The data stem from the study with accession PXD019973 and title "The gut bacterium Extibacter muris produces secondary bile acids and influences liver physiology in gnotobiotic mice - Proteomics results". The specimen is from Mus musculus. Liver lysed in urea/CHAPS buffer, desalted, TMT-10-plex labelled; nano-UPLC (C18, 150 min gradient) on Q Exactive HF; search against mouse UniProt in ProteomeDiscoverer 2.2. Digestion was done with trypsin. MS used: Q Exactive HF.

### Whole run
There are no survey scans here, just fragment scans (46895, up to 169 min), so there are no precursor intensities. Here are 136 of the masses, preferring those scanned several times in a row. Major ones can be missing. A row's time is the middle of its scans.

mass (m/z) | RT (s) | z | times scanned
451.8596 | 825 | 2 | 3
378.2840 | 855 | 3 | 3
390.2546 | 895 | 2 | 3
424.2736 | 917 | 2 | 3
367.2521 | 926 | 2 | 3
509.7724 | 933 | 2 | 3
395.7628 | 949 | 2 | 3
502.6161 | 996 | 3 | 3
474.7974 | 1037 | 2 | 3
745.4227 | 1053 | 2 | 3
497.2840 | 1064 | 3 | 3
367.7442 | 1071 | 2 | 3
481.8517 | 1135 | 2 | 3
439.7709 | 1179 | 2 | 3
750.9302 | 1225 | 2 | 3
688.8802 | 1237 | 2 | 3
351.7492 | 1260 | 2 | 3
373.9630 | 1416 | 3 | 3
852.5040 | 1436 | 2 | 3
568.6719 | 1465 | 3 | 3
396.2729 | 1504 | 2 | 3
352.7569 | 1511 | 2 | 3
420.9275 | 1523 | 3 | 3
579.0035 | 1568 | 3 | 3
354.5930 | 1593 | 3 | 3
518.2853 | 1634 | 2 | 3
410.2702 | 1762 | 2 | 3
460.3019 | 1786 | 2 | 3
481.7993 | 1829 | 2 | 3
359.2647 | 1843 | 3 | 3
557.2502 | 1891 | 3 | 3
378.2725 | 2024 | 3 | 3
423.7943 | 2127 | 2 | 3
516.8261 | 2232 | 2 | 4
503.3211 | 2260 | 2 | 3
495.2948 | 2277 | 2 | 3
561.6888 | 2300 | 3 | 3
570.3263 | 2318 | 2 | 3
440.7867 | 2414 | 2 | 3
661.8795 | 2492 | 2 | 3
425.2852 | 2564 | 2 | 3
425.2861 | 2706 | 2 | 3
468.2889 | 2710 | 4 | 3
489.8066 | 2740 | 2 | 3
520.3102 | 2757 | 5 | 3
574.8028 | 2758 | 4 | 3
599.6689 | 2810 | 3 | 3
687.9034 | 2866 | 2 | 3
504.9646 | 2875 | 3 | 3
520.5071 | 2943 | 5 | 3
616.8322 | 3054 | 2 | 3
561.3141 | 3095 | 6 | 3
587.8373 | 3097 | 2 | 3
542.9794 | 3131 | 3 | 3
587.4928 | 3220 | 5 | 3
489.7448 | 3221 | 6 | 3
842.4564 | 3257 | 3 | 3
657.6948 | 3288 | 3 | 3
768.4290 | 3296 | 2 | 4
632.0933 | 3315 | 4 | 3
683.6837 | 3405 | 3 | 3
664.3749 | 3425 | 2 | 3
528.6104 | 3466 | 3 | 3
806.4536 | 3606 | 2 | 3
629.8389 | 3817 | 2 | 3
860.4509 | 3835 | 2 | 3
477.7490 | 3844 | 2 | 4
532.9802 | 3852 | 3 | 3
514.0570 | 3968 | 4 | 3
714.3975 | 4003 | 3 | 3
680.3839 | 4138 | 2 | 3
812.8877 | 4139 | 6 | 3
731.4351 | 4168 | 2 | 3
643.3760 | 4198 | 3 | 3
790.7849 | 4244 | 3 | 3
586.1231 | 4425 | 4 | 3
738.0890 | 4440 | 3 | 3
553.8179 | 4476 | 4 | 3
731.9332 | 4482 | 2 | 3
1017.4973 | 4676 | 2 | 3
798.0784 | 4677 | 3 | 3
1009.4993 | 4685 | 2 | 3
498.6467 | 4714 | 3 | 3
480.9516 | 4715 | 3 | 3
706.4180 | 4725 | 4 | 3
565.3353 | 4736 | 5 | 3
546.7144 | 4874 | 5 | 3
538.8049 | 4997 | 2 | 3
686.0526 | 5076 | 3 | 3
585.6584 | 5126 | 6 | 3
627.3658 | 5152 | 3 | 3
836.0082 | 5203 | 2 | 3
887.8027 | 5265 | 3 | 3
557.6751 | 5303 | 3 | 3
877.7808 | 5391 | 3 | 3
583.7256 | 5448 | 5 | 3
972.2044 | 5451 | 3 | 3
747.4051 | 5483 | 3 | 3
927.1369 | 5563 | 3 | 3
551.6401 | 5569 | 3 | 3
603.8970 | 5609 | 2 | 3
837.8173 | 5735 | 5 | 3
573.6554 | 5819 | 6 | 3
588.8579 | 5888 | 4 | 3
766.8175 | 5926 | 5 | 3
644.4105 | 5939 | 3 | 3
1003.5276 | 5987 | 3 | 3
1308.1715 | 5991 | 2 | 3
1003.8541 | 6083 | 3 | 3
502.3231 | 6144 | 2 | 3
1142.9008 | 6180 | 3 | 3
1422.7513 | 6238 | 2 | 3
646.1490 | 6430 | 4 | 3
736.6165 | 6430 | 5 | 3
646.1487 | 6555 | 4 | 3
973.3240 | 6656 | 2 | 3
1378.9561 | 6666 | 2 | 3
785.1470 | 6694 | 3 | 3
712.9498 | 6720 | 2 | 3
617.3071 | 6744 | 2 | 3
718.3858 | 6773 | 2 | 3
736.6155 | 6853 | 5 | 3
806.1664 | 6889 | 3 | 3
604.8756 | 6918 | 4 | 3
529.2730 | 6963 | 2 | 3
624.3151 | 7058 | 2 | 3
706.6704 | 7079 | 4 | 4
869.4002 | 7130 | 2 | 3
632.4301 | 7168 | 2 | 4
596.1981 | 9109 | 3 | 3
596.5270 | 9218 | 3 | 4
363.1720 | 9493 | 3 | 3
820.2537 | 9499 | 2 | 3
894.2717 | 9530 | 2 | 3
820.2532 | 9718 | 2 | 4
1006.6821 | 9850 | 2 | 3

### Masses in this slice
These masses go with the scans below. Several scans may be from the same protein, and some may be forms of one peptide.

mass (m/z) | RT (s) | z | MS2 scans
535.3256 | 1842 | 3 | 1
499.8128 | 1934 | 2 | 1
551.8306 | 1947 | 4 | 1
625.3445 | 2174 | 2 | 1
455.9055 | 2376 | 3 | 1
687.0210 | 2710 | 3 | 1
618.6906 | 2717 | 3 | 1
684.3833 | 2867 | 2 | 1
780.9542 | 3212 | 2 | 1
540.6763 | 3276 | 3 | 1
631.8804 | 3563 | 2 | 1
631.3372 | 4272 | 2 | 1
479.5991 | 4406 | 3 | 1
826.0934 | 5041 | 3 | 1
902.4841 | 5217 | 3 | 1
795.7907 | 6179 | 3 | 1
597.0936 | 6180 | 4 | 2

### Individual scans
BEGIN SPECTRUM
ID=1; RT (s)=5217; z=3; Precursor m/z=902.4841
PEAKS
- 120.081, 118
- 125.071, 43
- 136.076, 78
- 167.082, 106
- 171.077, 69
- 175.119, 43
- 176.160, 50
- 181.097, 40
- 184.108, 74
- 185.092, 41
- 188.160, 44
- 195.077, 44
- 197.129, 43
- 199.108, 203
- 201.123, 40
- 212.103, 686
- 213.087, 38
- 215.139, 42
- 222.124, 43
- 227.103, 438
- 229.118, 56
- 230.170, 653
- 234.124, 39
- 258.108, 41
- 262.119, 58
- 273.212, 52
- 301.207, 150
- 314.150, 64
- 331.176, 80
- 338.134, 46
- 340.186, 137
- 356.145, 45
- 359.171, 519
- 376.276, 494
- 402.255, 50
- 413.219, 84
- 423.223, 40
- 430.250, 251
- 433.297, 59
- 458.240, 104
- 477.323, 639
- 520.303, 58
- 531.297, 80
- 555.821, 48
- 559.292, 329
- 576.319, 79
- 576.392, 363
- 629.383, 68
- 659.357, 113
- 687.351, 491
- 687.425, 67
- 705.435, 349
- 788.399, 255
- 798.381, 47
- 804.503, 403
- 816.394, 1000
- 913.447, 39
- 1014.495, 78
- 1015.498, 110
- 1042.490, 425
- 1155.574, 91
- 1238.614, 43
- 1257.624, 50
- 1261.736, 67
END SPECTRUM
First choice: [TMT6plex]-AEEQEPELTSTPNFVVEVTK[TMT6plex] 0.99
Protein: a variant or close relative of Complement component 1 Q subcomponent-binding protein, mitochondrial (C1qbp, O35658)
Matched peaks: {"120.081": "immonium F", "181.097": "int(TP-H2O)", "184.108": "int(PN-CO)", "197.129": "int(LT-H2O)", "199.108": "int(TP)", "201.123": "int(VT)", "212.103": "int(PN)", "215.139": "int(LT)", "227.103": "int(EP)", "229.118": "int(VE)", "230.170": "tag ion", "234.124": "int(NF-CO)", "258.108": "int(EQ)", "262.119": "int(NF)", "273.212": "a1", "301.207": "b1", "338.134": "int(EPE-H2O)", "340.186": "int(PEL)", "356.145": "int(EPE)", "359.171": "int(PNF)", "376.276": "y1", "402.255": "a2", "430.250": "b2", "458.240": "int(PNFV)", "477.323": "y2", "531.297": "a3", "559.292": "b3", "576.392": "y3", "659.357": "a4", "687.351": "b4", "687.425": "y4-H2O", "705.435": "y4", "788.399": "a5", "798.381": "b5-H2O", "804.503": "y5", "816.394": "b5", "913.447": "b6", "1014.495": "a7", "1042.490": "b7", "1155.574": "b8", "1238.614": "b9-H2O", "1261.736": "y9"}

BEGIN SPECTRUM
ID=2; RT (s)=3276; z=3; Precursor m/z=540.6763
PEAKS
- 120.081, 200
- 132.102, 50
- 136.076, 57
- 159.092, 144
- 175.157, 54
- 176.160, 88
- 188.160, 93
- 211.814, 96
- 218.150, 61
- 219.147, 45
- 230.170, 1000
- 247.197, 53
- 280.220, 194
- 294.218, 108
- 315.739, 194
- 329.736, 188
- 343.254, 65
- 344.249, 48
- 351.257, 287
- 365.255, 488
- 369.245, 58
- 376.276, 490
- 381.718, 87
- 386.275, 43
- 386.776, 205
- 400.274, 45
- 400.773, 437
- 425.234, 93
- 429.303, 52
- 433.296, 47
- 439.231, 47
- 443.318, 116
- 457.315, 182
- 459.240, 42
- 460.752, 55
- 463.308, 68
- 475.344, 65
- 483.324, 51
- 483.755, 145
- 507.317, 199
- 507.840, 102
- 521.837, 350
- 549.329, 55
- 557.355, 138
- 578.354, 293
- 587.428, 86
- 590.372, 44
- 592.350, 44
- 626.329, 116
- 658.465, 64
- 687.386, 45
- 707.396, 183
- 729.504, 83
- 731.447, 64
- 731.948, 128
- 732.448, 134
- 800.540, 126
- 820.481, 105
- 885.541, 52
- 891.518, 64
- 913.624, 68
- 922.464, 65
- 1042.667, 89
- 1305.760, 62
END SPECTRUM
First choice: [TMT6plex]-K[TMT6plex]AAALEAMK[TMT6plex] 0.99
Protein: Stress-induced-phosphoprotein 1 (Stip1, Q60864)
Matched peaks: {"230.170": "tag ion", "294.218": "b1^2", "329.736": "b2^2", "365.255": "b3^2", "376.276": "y1", "400.773": "b4^2", "457.315": "b5^2", "507.317": "y2", "521.837": "b6^2", "557.355": "b7^2", "578.354": "y3", "587.428": "b1", "658.465": "b2", "707.396": "y4", "729.504": "b3", "800.540": "b4", "820.481": "y5", "891.518": "y6", "913.624": "b5", "1042.667": "b6"}

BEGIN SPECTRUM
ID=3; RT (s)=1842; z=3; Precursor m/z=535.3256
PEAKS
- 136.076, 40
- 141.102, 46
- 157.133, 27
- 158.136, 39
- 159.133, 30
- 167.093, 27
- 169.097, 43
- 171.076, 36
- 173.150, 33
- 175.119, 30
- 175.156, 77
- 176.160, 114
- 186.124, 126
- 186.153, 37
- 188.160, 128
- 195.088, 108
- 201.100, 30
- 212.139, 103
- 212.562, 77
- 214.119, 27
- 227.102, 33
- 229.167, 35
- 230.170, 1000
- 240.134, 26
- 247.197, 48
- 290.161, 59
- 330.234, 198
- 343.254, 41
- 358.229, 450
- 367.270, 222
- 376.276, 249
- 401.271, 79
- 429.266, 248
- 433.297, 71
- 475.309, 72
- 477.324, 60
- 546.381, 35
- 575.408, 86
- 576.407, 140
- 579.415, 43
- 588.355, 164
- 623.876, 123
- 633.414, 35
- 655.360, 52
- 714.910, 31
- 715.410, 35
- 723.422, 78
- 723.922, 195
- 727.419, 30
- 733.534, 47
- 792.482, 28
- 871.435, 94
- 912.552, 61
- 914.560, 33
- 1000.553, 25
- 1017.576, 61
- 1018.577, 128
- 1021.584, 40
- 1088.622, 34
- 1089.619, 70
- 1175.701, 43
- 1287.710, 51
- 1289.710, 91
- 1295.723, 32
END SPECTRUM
First choice: [TMT6plex]-QAPETDK[TMT6plex]K[TMT6plex] 0.99
Protein: Protein LYRIC (Mtdh, Q80WJ7)
Matched peaks: {"230.170": "tag ion", "330.234": "a1", "358.229": "b1", "367.270": "y2^2", "376.276": "y1", "401.271": "a2", "429.266": "b2", "475.309": "y4^2", "588.355": "y6^2", "623.876": "y7^2", "655.360": "b4", "733.534": "y2", "871.435": "b6", "1175.701": "y6"}

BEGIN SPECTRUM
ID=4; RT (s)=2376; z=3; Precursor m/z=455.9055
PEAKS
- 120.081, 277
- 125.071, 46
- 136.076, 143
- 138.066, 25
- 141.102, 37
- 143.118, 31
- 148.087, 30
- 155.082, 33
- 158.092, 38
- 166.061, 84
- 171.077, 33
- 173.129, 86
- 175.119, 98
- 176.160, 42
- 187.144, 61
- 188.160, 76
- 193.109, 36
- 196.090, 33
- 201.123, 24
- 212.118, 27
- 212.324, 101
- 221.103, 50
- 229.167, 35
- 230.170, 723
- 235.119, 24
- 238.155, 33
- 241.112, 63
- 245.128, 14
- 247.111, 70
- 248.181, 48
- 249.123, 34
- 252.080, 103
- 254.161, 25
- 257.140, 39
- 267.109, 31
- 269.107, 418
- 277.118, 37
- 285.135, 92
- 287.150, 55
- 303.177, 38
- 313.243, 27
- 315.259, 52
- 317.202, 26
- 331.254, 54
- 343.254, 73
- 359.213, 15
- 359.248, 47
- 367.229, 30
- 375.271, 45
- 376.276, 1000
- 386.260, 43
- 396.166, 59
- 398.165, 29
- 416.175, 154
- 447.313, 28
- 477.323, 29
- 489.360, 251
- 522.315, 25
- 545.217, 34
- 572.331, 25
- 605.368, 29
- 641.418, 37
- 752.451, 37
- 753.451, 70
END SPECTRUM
First choice: MHFESGSTLK[TMT6plex] 0.99
Protein: Ubiquitin carboxyl-terminal hydrolase isozyme L3 (Uchl3, Q9JKB1)
Matched peaks: {"120.081": "immonium F", "230.170": "tag ion", "241.112": "a2", "249.123": "int(FE-CO)", "257.140": "int(HF-CO)", "269.107": "b2", "277.118": "int(FE)", "285.135": "int(HF)", "359.248": "y1-NH3", "376.276": "y1", "398.165": "b3-H2O", "416.175": "b3", "489.360": "y2", "545.217": "b4"}

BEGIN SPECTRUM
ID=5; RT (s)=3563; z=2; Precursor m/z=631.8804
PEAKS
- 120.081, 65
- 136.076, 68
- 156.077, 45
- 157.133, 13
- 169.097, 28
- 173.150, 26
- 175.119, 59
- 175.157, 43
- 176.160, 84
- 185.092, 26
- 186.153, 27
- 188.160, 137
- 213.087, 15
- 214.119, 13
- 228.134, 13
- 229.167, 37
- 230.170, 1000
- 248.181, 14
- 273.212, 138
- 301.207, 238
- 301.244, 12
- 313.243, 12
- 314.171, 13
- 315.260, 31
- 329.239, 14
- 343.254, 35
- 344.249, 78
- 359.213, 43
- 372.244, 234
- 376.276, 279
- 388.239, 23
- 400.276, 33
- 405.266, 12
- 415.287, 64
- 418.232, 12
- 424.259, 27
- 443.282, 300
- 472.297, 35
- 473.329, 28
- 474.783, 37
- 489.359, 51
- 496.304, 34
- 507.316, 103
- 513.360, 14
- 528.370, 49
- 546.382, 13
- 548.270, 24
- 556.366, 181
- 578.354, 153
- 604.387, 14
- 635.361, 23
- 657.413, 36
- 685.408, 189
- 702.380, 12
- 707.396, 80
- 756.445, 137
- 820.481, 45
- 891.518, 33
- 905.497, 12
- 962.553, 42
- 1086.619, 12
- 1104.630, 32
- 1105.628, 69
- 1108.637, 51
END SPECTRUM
Against scan 2, the neutral mass is about 357.26 Da lighter. Shared peaks include that scan's y1, y2, y3, y4, y5 and y6. Moved by the same mass: scan 2's b2 to 301.207 (b1 here), b3 to 372.244 (b2 here), b4 to 443.282 (b3 here), b5 to 556.366 (b4 here), b6 to 685.408 (b5 here).
First choice: [TMT6plex]-AAALEAMK[TMT6plex] 0.99
Protein: Stress-induced-phosphoprotein 1 (Stip1, Q60864)
Matched peaks: {"230.170": "tag ion", "273.212": "a1", "301.207": "b1", "314.171": "int(ALE)", "344.249": "a2", "372.244": "b2", "376.276": "y1", "415.287": "a3", "443.282": "b3", "507.316": "y2", "528.370": "a4", "556.366": "b4", "578.354": "y3", "657.413": "a5", "685.408": "b5", "707.396": "y4", "756.445": "b6", "820.481": "y5", "891.518": "y6", "962.553": "y7"}

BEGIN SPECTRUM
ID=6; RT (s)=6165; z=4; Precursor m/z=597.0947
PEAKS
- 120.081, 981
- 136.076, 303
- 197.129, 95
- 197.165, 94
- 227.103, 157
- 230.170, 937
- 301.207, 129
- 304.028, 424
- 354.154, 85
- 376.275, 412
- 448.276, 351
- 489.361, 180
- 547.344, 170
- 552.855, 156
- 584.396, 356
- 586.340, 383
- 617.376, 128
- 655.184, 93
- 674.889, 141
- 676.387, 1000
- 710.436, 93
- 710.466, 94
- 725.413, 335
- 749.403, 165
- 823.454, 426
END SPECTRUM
First choice: [TMT6plex]-AFVEFLTDEIK[TMT6plex]EEK[TMT6plex] 0.99
Protein: Complement component 1 Q subcomponent-binding protein, mitochondrial (C1qbp, O35658)
Matched peaks: {"120.081": "immonium F", "230.170": "tag ion", "301.207": "b1", "376.275": "y1", "448.276": "b2", "547.344": "b3", "552.855": "y5^2", "617.376": "y6^2", "674.889": "y7^2", "676.387": "b4", "725.413": "y8^2", "823.454": "b5"}

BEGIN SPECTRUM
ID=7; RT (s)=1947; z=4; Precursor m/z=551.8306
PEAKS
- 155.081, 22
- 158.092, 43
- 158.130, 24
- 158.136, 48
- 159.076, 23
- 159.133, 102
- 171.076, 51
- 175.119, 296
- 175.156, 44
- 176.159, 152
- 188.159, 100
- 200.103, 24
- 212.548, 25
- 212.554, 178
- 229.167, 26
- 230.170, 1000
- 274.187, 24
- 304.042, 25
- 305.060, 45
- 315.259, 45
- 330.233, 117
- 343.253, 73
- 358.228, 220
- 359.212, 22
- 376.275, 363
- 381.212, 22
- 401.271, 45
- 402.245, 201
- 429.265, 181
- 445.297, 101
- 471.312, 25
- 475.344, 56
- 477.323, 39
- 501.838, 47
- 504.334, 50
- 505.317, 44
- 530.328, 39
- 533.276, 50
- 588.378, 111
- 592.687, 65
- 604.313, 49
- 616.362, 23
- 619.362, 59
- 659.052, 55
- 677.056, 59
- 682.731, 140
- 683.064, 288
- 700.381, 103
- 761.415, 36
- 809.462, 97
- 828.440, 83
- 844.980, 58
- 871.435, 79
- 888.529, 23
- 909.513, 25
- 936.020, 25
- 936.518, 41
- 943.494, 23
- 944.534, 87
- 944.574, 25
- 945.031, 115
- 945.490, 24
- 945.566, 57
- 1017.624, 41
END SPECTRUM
Against scan 3, the neutral mass is about 600.34 Da heavier. Shared peaks include that scan's b1, b2, b6 and y1. Moved by the same mass, divided by the ion's charge: scan 3's y6^2 to 888.529 (y9^2 here).
First choice: [TMT6plex]-QAPETDK[TMT6plex]K[TMT6plex]NEK[TMT6plex] 0.98
Protein: Protein LYRIC (Mtdh, Q80WJ7)
Matched peaks: {"230.170": "tag ion", "330.233": "a1", "358.228": "b1", "376.275": "y1", "401.271": "a2", "429.265": "b2", "445.297": "y5^3", "505.317": "y2", "592.687": "y9^3", "616.362": "y10^3", "619.362": "y3", "871.435": "b6", "888.529": "y9^2"}

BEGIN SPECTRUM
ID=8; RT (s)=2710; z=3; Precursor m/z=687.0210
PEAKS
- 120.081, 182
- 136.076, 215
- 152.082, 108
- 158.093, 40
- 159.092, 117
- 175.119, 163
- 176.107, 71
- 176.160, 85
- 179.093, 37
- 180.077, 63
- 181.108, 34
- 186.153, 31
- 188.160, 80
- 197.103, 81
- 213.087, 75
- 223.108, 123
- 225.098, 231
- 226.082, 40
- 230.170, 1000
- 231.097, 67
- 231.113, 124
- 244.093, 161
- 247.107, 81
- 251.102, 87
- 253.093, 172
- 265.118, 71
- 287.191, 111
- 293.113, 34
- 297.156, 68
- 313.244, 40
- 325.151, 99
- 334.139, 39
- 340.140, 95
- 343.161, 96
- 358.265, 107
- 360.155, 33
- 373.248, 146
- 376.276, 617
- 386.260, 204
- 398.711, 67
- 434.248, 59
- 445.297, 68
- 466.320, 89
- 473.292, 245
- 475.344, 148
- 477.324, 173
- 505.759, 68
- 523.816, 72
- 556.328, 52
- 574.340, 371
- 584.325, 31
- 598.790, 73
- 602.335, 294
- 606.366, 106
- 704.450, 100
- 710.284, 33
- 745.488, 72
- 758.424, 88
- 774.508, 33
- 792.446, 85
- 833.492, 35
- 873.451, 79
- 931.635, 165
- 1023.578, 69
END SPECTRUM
First choice: HDGK[TMT6plex]EVDEGAWETK[TMT6plex] 0.99
Protein: Protein LYRIC (Mtdh, Q80WJ7)
Matched peaks: {"159.092": "immonium W", "225.098": "a2", "230.170": "tag ion", "253.093": "b2", "358.265": "y1-H2O", "376.276": "y1", "398.711": "b5^2", "477.324": "y2", "505.759": "b7^2", "598.790": "b9^2", "606.366": "y3", "792.446": "y4"}

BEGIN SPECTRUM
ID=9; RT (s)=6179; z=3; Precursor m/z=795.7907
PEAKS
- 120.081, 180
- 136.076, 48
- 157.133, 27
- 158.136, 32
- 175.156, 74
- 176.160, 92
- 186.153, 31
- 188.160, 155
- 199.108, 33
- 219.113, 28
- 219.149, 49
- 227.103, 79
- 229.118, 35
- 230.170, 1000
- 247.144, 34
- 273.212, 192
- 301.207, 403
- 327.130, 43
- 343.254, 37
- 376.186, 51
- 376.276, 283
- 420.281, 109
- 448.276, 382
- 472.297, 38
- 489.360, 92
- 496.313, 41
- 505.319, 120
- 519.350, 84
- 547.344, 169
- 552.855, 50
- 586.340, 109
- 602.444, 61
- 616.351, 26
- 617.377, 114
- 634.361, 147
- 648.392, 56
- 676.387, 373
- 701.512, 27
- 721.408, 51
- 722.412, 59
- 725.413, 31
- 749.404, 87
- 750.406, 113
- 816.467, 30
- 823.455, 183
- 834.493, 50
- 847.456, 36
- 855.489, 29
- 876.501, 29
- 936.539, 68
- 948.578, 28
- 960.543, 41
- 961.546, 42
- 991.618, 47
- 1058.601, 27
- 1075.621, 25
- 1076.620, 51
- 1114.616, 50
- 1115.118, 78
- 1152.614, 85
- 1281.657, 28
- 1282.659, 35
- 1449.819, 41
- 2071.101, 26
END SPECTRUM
Same neutral mass as scan 6, in a different charge state and at about the same time. Recurring here: scan 6's b2, b3, b4, b5, y1, y5^2, y6^2 and y8^2.
First choice: [TMT6plex]-AFVEFLTDEIK[TMT6plex]EEK[TMT6plex] 0.99
Protein: Complement component 1 Q subcomponent-binding protein, mitochondrial (C1qbp, O35658)
Matched peaks: {"120.081": "immonium F", "219.149": "int(FV-CO)", "229.118": "int(VE)", "230.170": "tag ion", "247.144": "int(FV)", "273.212": "a1", "301.207": "b1", "376.186": "int(FVE)", "376.276": "y1", "420.281": "a2", "448.276": "b2", "496.313": "y4^2", "505.319": "y2", "519.350": "a3", "547.344": "b3", "552.855": "y5^2", "616.351": "y3-H2O", "617.377": "y6^2", "634.361": "y3", "648.392": "a4", "676.387": "b4", "725.413": "y8^2", "823.455": "b5", "855.489": "y10^2", "876.501": "b11^2", "936.539": "b6", "960.543": "y12-H2O^2", "991.618": "y4", "1152.614": "b8", "1281.657": "b9", "1282.659": "b9 M+1", "1449.819": "y8"}

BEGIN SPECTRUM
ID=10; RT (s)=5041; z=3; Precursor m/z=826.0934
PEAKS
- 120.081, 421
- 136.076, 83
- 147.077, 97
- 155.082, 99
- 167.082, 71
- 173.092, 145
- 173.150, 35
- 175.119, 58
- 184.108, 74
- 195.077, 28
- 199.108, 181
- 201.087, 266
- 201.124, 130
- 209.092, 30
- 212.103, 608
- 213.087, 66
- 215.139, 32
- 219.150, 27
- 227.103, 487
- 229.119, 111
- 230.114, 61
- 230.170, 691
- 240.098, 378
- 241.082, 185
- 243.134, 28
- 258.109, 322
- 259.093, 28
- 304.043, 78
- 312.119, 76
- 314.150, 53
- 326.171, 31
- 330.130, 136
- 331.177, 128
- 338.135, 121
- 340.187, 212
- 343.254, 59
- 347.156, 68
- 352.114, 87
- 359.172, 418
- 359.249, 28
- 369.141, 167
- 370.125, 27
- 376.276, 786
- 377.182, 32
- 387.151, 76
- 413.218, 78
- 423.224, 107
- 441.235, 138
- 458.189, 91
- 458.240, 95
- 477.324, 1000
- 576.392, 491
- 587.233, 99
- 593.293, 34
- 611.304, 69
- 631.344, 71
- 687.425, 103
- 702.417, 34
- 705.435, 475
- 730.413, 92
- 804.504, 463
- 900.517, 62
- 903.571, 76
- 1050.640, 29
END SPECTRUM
Relative to scan 1, the neutral mass is about 229.17 Da lighter. Shared peaks include scan 1's y1, y2, y3, y4 and y5. Moved by the same mass: scan 1's b3 to 330.130, b4 to 458.189, b5 to 587.233.
First choice: AEEQEPELTSTPNFVVEVTK[TMT6plex] 0.99
Protein: a variant or close relative of Complement component 1 Q subcomponent-binding protein, mitochondrial (C1qbp, O35658)
Matched peaks: {"120.081": "immonium F", "173.092": "a2", "184.108": "int(PN-CO)", "199.108": "int(TP)", "201.087": "b2", "201.124": "int(VT)", "209.092": "int(EP-H2O)", "212.103": "int(PN)", "215.139": "int(LT)", "227.103": "int(EP)", "229.119": "int(VE)", "230.114": "int(EQ-CO)", "230.170": "tag ion", "240.098": "int(EQ-H2O)", "241.082": "int(EE-H2O)", "243.134": "int(EL)", "258.109": "int(EQ)", "259.093": "int(EE)", "312.119": "b3-H2O", "330.130": "b3", "340.187": "int(PEL)", "359.172": "int(PNF)", "359.249": "y1-NH3", "369.141": "int(EEQ-H2O)", "376.276": "y1", "387.151": "int(EEQ)", "441.235": "int(PELT)", "458.189": "b4", "458.240": "int(PNFV)", "477.324": "y2", "576.392": "y3", "587.233": "b5", "687.425": "y4-H2O", "705.435": "y4", "804.504": "y5", "903.571": "y6", "1050.640": "y7"}

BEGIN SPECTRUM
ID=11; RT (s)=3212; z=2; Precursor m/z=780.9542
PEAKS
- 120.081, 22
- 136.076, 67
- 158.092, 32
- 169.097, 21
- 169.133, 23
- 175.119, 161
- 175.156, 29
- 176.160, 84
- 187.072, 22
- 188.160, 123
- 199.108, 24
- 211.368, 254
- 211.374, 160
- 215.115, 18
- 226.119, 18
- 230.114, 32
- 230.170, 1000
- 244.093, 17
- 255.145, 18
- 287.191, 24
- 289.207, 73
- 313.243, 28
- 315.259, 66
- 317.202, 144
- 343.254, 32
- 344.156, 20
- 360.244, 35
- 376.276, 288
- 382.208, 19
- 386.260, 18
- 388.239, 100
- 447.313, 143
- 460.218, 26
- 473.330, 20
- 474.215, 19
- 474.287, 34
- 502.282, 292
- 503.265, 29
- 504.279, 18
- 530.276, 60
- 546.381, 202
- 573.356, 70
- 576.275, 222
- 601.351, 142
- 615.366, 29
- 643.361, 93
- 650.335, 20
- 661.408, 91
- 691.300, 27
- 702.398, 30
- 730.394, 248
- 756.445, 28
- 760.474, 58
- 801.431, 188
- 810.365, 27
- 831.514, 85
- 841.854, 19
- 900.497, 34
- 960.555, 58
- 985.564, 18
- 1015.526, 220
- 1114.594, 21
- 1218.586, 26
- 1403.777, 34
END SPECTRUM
First choice: [TMT6plex]-SANVEAVDVAK[TMT6plex] 0.99
Protein: Glycine dehydrogenase (decarboxylating), mitochondrial (Gldc, Q91W43)
Matched peaks: {"230.170": "tag ion", "289.207": "a1", "317.202": "b1", "360.244": "a2", "376.276": "y1", "388.239": "b2", "447.313": "y2", "474.287": "a3", "502.282": "b3", "546.381": "y3", "573.356": "a4", "601.351": "b4", "661.408": "y4", "702.398": "a5", "730.394": "b5", "760.474": "y5", "801.431": "b6", "831.514": "y6", "900.497": "b7", "960.555": "y7", "1015.526": "b8", "1114.594": "b9"}

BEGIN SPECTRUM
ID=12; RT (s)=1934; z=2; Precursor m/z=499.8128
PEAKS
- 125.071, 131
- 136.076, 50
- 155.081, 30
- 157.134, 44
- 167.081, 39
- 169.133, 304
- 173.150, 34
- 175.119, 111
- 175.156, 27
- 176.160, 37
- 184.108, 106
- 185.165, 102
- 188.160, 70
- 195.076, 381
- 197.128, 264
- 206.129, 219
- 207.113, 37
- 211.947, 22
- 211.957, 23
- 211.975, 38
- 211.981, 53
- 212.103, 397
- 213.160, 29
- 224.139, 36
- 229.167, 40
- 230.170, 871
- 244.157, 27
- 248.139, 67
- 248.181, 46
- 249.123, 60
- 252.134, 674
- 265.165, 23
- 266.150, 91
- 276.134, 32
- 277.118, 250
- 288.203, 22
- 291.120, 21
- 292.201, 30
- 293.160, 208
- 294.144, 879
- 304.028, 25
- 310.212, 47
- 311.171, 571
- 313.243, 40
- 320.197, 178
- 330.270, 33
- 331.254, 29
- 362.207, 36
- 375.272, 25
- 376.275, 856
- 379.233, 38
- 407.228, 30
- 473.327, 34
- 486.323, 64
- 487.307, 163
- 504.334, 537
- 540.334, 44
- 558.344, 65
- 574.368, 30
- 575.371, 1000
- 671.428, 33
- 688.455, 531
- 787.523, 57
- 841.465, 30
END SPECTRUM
First choice: NPVIAQK[TMT6plex] 0.99
Protein: Stress-induced-phosphoprotein 1 (Stip1, Q60864)
Matched peaks: {"169.133": "int(PV-CO)", "184.108": "a2", "185.165": "int(VI-CO)", "195.076": "b2-NH3", "197.128": "int(PV)", "212.103": "b2", "213.160": "int(VI)", "230.170": "tag ion", "293.160": "b3-H2O", "294.144": "b3-NH3", "310.212": "int(PVI)", "311.171": "b3", "376.275": "y1", "407.228": "b4-NH3", "486.323": "y2-H2O", "487.307": "y2-NH3", "504.334": "y2", "558.344": "y3-NH3", "575.371": "y3", "671.428": "y4-NH3", "688.455": "y4", "787.523": "y5"}

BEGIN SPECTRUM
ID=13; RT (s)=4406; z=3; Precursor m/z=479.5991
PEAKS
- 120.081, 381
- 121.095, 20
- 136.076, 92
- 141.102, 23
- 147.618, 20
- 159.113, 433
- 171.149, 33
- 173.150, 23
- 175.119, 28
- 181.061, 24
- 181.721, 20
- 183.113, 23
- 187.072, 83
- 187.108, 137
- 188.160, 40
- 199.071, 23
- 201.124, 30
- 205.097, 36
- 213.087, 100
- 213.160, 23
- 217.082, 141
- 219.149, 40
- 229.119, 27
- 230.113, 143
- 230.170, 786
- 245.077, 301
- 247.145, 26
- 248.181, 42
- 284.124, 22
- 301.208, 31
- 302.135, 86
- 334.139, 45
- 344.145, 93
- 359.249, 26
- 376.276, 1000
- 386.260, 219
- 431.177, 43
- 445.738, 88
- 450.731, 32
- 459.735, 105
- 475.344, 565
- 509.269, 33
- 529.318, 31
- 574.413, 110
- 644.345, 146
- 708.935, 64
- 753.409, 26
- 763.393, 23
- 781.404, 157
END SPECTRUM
First choice: SVDEVFGEVVK[TMT6plex] 0.99
Protein: UMP-CMP kinase (Cmpk1, Q9DBP5)
Matched peaks: {"120.081": "immonium F", "159.113": "a2", "187.072": "int(GE)", "187.108": "b2", "201.124": "int(EV-CO)", "205.097": "int(FG)", "217.082": "int(DE-CO)", "219.149": "int(VF-CO)", "229.119": "int(EV)", "230.170": "tag ion", "245.077": "int(DE)", "247.145": "int(VF)", "284.124": "b3-H2O", "302.135": "b3", "334.139": "int(FGE)", "344.145": "int(VDE)", "359.249": "y1-NH3", "376.276": "y1", "431.177": "b4", "475.344": "y2", "574.413": "y3"}

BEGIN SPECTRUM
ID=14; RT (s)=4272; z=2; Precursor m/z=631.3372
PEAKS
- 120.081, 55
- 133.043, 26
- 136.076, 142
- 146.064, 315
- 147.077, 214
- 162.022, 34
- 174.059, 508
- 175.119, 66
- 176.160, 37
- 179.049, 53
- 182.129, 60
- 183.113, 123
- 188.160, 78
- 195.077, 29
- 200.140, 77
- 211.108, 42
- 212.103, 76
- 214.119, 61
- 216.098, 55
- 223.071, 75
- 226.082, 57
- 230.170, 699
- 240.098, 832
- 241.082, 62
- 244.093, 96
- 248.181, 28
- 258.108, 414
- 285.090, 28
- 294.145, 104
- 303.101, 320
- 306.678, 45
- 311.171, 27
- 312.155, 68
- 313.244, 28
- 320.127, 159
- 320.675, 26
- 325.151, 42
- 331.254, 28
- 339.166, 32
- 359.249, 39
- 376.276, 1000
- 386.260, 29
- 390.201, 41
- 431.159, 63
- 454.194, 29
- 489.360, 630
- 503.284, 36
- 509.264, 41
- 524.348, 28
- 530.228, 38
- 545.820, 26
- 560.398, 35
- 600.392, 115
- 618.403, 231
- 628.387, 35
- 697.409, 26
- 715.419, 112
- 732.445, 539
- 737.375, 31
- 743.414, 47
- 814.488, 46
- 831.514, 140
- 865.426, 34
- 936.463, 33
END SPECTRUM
First choice: [Acetyl]-MEQVNELK[TMT6plex] 0.99
Protein: Stress-induced-phosphoprotein 1 (Stip1, Q60864)
Matched peaks: {"146.064": "a1", "174.059": "b1", "214.119": "int(VN)", "216.098": "int(NE-CO)", "226.082": "int(NE-H2O)", "230.170": "tag ion", "240.098": "int(EQ-H2O)", "244.093": "int(NE)", "258.108": "int(EQ)", "285.090": "b2-H2O", "303.101": "b2", "359.249": "y1-NH3", "376.276": "y1", "431.159": "b3", "489.360": "y2", "530.228": "b4", "600.392": "y3-H2O", "618.403": "y3", "715.419": "y4-NH3", "732.445": "y4", "814.488": "y5-NH3", "831.514": "y5"}

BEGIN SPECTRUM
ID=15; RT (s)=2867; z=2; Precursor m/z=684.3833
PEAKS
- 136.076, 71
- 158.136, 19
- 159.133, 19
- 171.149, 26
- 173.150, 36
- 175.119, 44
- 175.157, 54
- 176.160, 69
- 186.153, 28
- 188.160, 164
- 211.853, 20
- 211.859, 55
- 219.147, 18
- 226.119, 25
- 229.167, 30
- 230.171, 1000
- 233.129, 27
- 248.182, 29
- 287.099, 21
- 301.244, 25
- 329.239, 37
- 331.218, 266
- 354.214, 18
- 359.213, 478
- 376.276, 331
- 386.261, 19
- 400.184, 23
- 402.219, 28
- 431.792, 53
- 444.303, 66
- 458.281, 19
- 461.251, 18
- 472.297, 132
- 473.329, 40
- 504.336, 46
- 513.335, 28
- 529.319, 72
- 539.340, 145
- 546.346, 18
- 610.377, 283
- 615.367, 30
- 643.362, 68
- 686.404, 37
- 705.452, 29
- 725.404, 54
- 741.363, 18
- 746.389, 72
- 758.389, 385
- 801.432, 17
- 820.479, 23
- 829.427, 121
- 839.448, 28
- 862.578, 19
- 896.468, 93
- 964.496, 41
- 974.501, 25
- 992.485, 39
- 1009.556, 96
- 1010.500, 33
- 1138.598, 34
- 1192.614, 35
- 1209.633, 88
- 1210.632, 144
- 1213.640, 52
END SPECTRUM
First choice: [TMT6plex]-ELGNDAYK[TMT6plex] 0.99
Protein: Stress-induced-phosphoprotein 1 (Stip1, Q60864)
Matched peaks: {"136.076": "immonium Y", "230.171": "tag ion", "287.099": "int(GND)", "331.218": "a1", "359.213": "b1", "376.276": "y1", "400.184": "int(LGND)", "444.303": "a2", "472.297": "b2", "529.319": "b3", "539.340": "y2", "610.377": "y3", "615.367": "a4", "643.362": "b4", "725.404": "y4", "741.363": "b5-NH3", "758.389": "b5", "801.432": "a6", "829.427": "b6", "839.448": "y5", "896.468": "y6", "964.496": "a7", "992.485": "b7", "1009.556": "y7"}

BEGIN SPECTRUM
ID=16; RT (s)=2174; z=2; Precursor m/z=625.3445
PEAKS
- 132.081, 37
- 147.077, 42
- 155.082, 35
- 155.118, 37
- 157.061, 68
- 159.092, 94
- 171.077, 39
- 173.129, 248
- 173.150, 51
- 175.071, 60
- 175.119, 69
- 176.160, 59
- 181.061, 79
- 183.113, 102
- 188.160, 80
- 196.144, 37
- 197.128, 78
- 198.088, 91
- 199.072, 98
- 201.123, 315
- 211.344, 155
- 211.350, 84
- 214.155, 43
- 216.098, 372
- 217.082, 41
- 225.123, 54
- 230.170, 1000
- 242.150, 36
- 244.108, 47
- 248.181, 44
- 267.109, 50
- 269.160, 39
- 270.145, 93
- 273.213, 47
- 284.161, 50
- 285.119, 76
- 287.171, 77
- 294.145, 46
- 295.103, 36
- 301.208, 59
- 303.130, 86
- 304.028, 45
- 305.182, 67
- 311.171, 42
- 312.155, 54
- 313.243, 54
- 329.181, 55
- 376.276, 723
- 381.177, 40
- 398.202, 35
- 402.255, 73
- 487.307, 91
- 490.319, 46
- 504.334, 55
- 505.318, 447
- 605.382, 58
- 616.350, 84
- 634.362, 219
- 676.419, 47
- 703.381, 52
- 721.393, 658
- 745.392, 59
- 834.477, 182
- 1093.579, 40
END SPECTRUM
First choice: LSSQLSEEK[TMT6plex] 0.99
Protein: Protein LYRIC (Mtdh, Q80WJ7)
Matched peaks: {"147.077": "int(SS-CO)", "157.061": "int(SS-H2O)", "173.129": "a2", "175.071": "int(SS)", "183.113": "b2-H2O", "198.088": "int(SQ-H2O)", "199.072": "int(SE-H2O)", "201.123": "b2", "214.155": "int(QL-CO)", "216.098": "int(SQ)", "217.082": "int(SE)", "230.170": "tag ion", "242.150": "int(QL)", "270.145": "b3-H2O", "285.119": "int(SSQ-H2O)", "303.130": "int(SSQ)", "311.171": "int(SQL-H2O)", "329.181": "int(SQL)", "376.276": "y1", "398.202": "b4-H2O", "487.307": "y2-H2O", "505.318": "y2", "616.350": "y3-H2O", "634.362": "y3", "703.381": "y4-H2O", "721.393": "y4", "834.477": "y5"}

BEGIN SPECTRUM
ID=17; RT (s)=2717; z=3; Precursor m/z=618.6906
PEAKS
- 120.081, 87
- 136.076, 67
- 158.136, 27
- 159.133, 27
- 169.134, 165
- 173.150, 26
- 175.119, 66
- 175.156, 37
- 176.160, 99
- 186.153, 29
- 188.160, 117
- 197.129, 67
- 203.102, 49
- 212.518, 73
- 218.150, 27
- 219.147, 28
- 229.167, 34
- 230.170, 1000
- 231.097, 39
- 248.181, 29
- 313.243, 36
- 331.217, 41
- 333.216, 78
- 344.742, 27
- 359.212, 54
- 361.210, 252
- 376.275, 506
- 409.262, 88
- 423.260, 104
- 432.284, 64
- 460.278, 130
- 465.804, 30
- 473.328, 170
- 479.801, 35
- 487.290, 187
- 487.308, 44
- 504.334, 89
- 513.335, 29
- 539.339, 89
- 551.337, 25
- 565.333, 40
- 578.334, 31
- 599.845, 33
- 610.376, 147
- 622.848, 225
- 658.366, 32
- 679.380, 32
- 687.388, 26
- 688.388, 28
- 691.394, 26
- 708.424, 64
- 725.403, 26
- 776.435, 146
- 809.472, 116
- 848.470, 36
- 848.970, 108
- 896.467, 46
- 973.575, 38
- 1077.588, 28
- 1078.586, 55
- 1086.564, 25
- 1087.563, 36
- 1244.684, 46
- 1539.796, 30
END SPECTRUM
Against scan 15, the neutral mass is about 486.30 Da heavier. Recurring here: that scan's b1, y1, y2, y3, y4 and y6. Shifted by that mass: that scan's b5 to 1244.684 (b7 here).
First choice: [TMT6plex]-EK[TMT6plex]ELGNDAYK[TMT6plex] 0.99
Protein: Stress-induced-phosphoprotein 1 (Stip1, Q60864)
Matched peaks: {"136.076": "immonium Y", "230.170": "tag ion", "331.217": "a1", "359.212": "b1", "376.275": "y1", "423.260": "b3^2", "479.801": "b4^2", "539.339": "y2", "565.333": "b6^2", "610.376": "y3", "622.848": "b7^2", "658.366": "b8^2", "725.403": "y4", "896.467": "y6", "1244.684": "b7"}

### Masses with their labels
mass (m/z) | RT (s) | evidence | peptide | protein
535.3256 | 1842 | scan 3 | [TMT6plex]-QAPETDK[TMT6plex]K[TMT6plex] | Mtdh
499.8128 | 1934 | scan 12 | NPVIAQK[TMT6plex] | Stip1
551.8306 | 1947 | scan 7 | [TMT6plex]-QAPETDK[TMT6plex]K[TMT6plex]NEK[TMT6plex] | Mtdh
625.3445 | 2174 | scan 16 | LSSQLSEEK[TMT6plex] | Mtdh
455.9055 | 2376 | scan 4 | MHFESGSTLK[TMT6plex] | Uchl3
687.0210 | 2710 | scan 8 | HDGK[TMT6plex]EVDEGAWETK[TMT6plex] | Mtdh
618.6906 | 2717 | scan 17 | [TMT6plex]-EK[TMT6plex]ELGNDAYK[TMT6plex] | Stip1
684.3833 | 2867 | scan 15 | [TMT6plex]-ELGNDAYK[TMT6plex] | Stip1
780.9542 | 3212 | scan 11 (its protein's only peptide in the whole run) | [TMT6plex]-SANVEAVDVAK[TMT6plex] | Gldc (rests on one peptide)
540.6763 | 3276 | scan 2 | [TMT6plex]-K[TMT6plex]AAALEAMK[TMT6plex] | Stip1
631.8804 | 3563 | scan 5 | [TMT6plex]-AAALEAMK[TMT6plex] | Stip1
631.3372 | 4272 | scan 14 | [Acetyl]-MEQVNELK[TMT6plex] | Stip1
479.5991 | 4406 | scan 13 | SVDEVFGEVVK[TMT6plex] | Cmpk1
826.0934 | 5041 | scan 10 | AEEQEPELTSTPNFVVEVTK[TMT6plex] | a variant or close relative of C1qbp
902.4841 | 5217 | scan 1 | [TMT6plex]-AEEQEPELTSTPNFVVEVTK[TMT6plex] | a variant or close relative of C1qbp
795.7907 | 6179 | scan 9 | [TMT6plex]-AFVEFLTDEIK[TMT6plex]EEK[TMT6plex] | C1qbp
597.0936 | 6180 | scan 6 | [TMT6plex]-AFVEFLTDEIK[TMT6plex]EEK[TMT6plex] | C1qbp

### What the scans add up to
- Scans 1, 6, 9 and 10: 2 peptides of Complement component 1 Q subcomponent-binding protein, mitochondrial (C1qbp, O35658) or of its close relatives.
- Scans 2, 5, 12, 14, 15 and 17: 6 peptides of Stress-induced-phosphoprotein 1 (Stip1, Q60864). These scans cover residues 1-8, 228-237, 434-442 and 524-530 of its 543 residues.
- Scans 3, 7, 8 and 16: 4 peptides of Protein LYRIC (Mtdh, Q80WJ7). These scans cover residues 150-160, 181-194 and 292-300 of its 579 residues.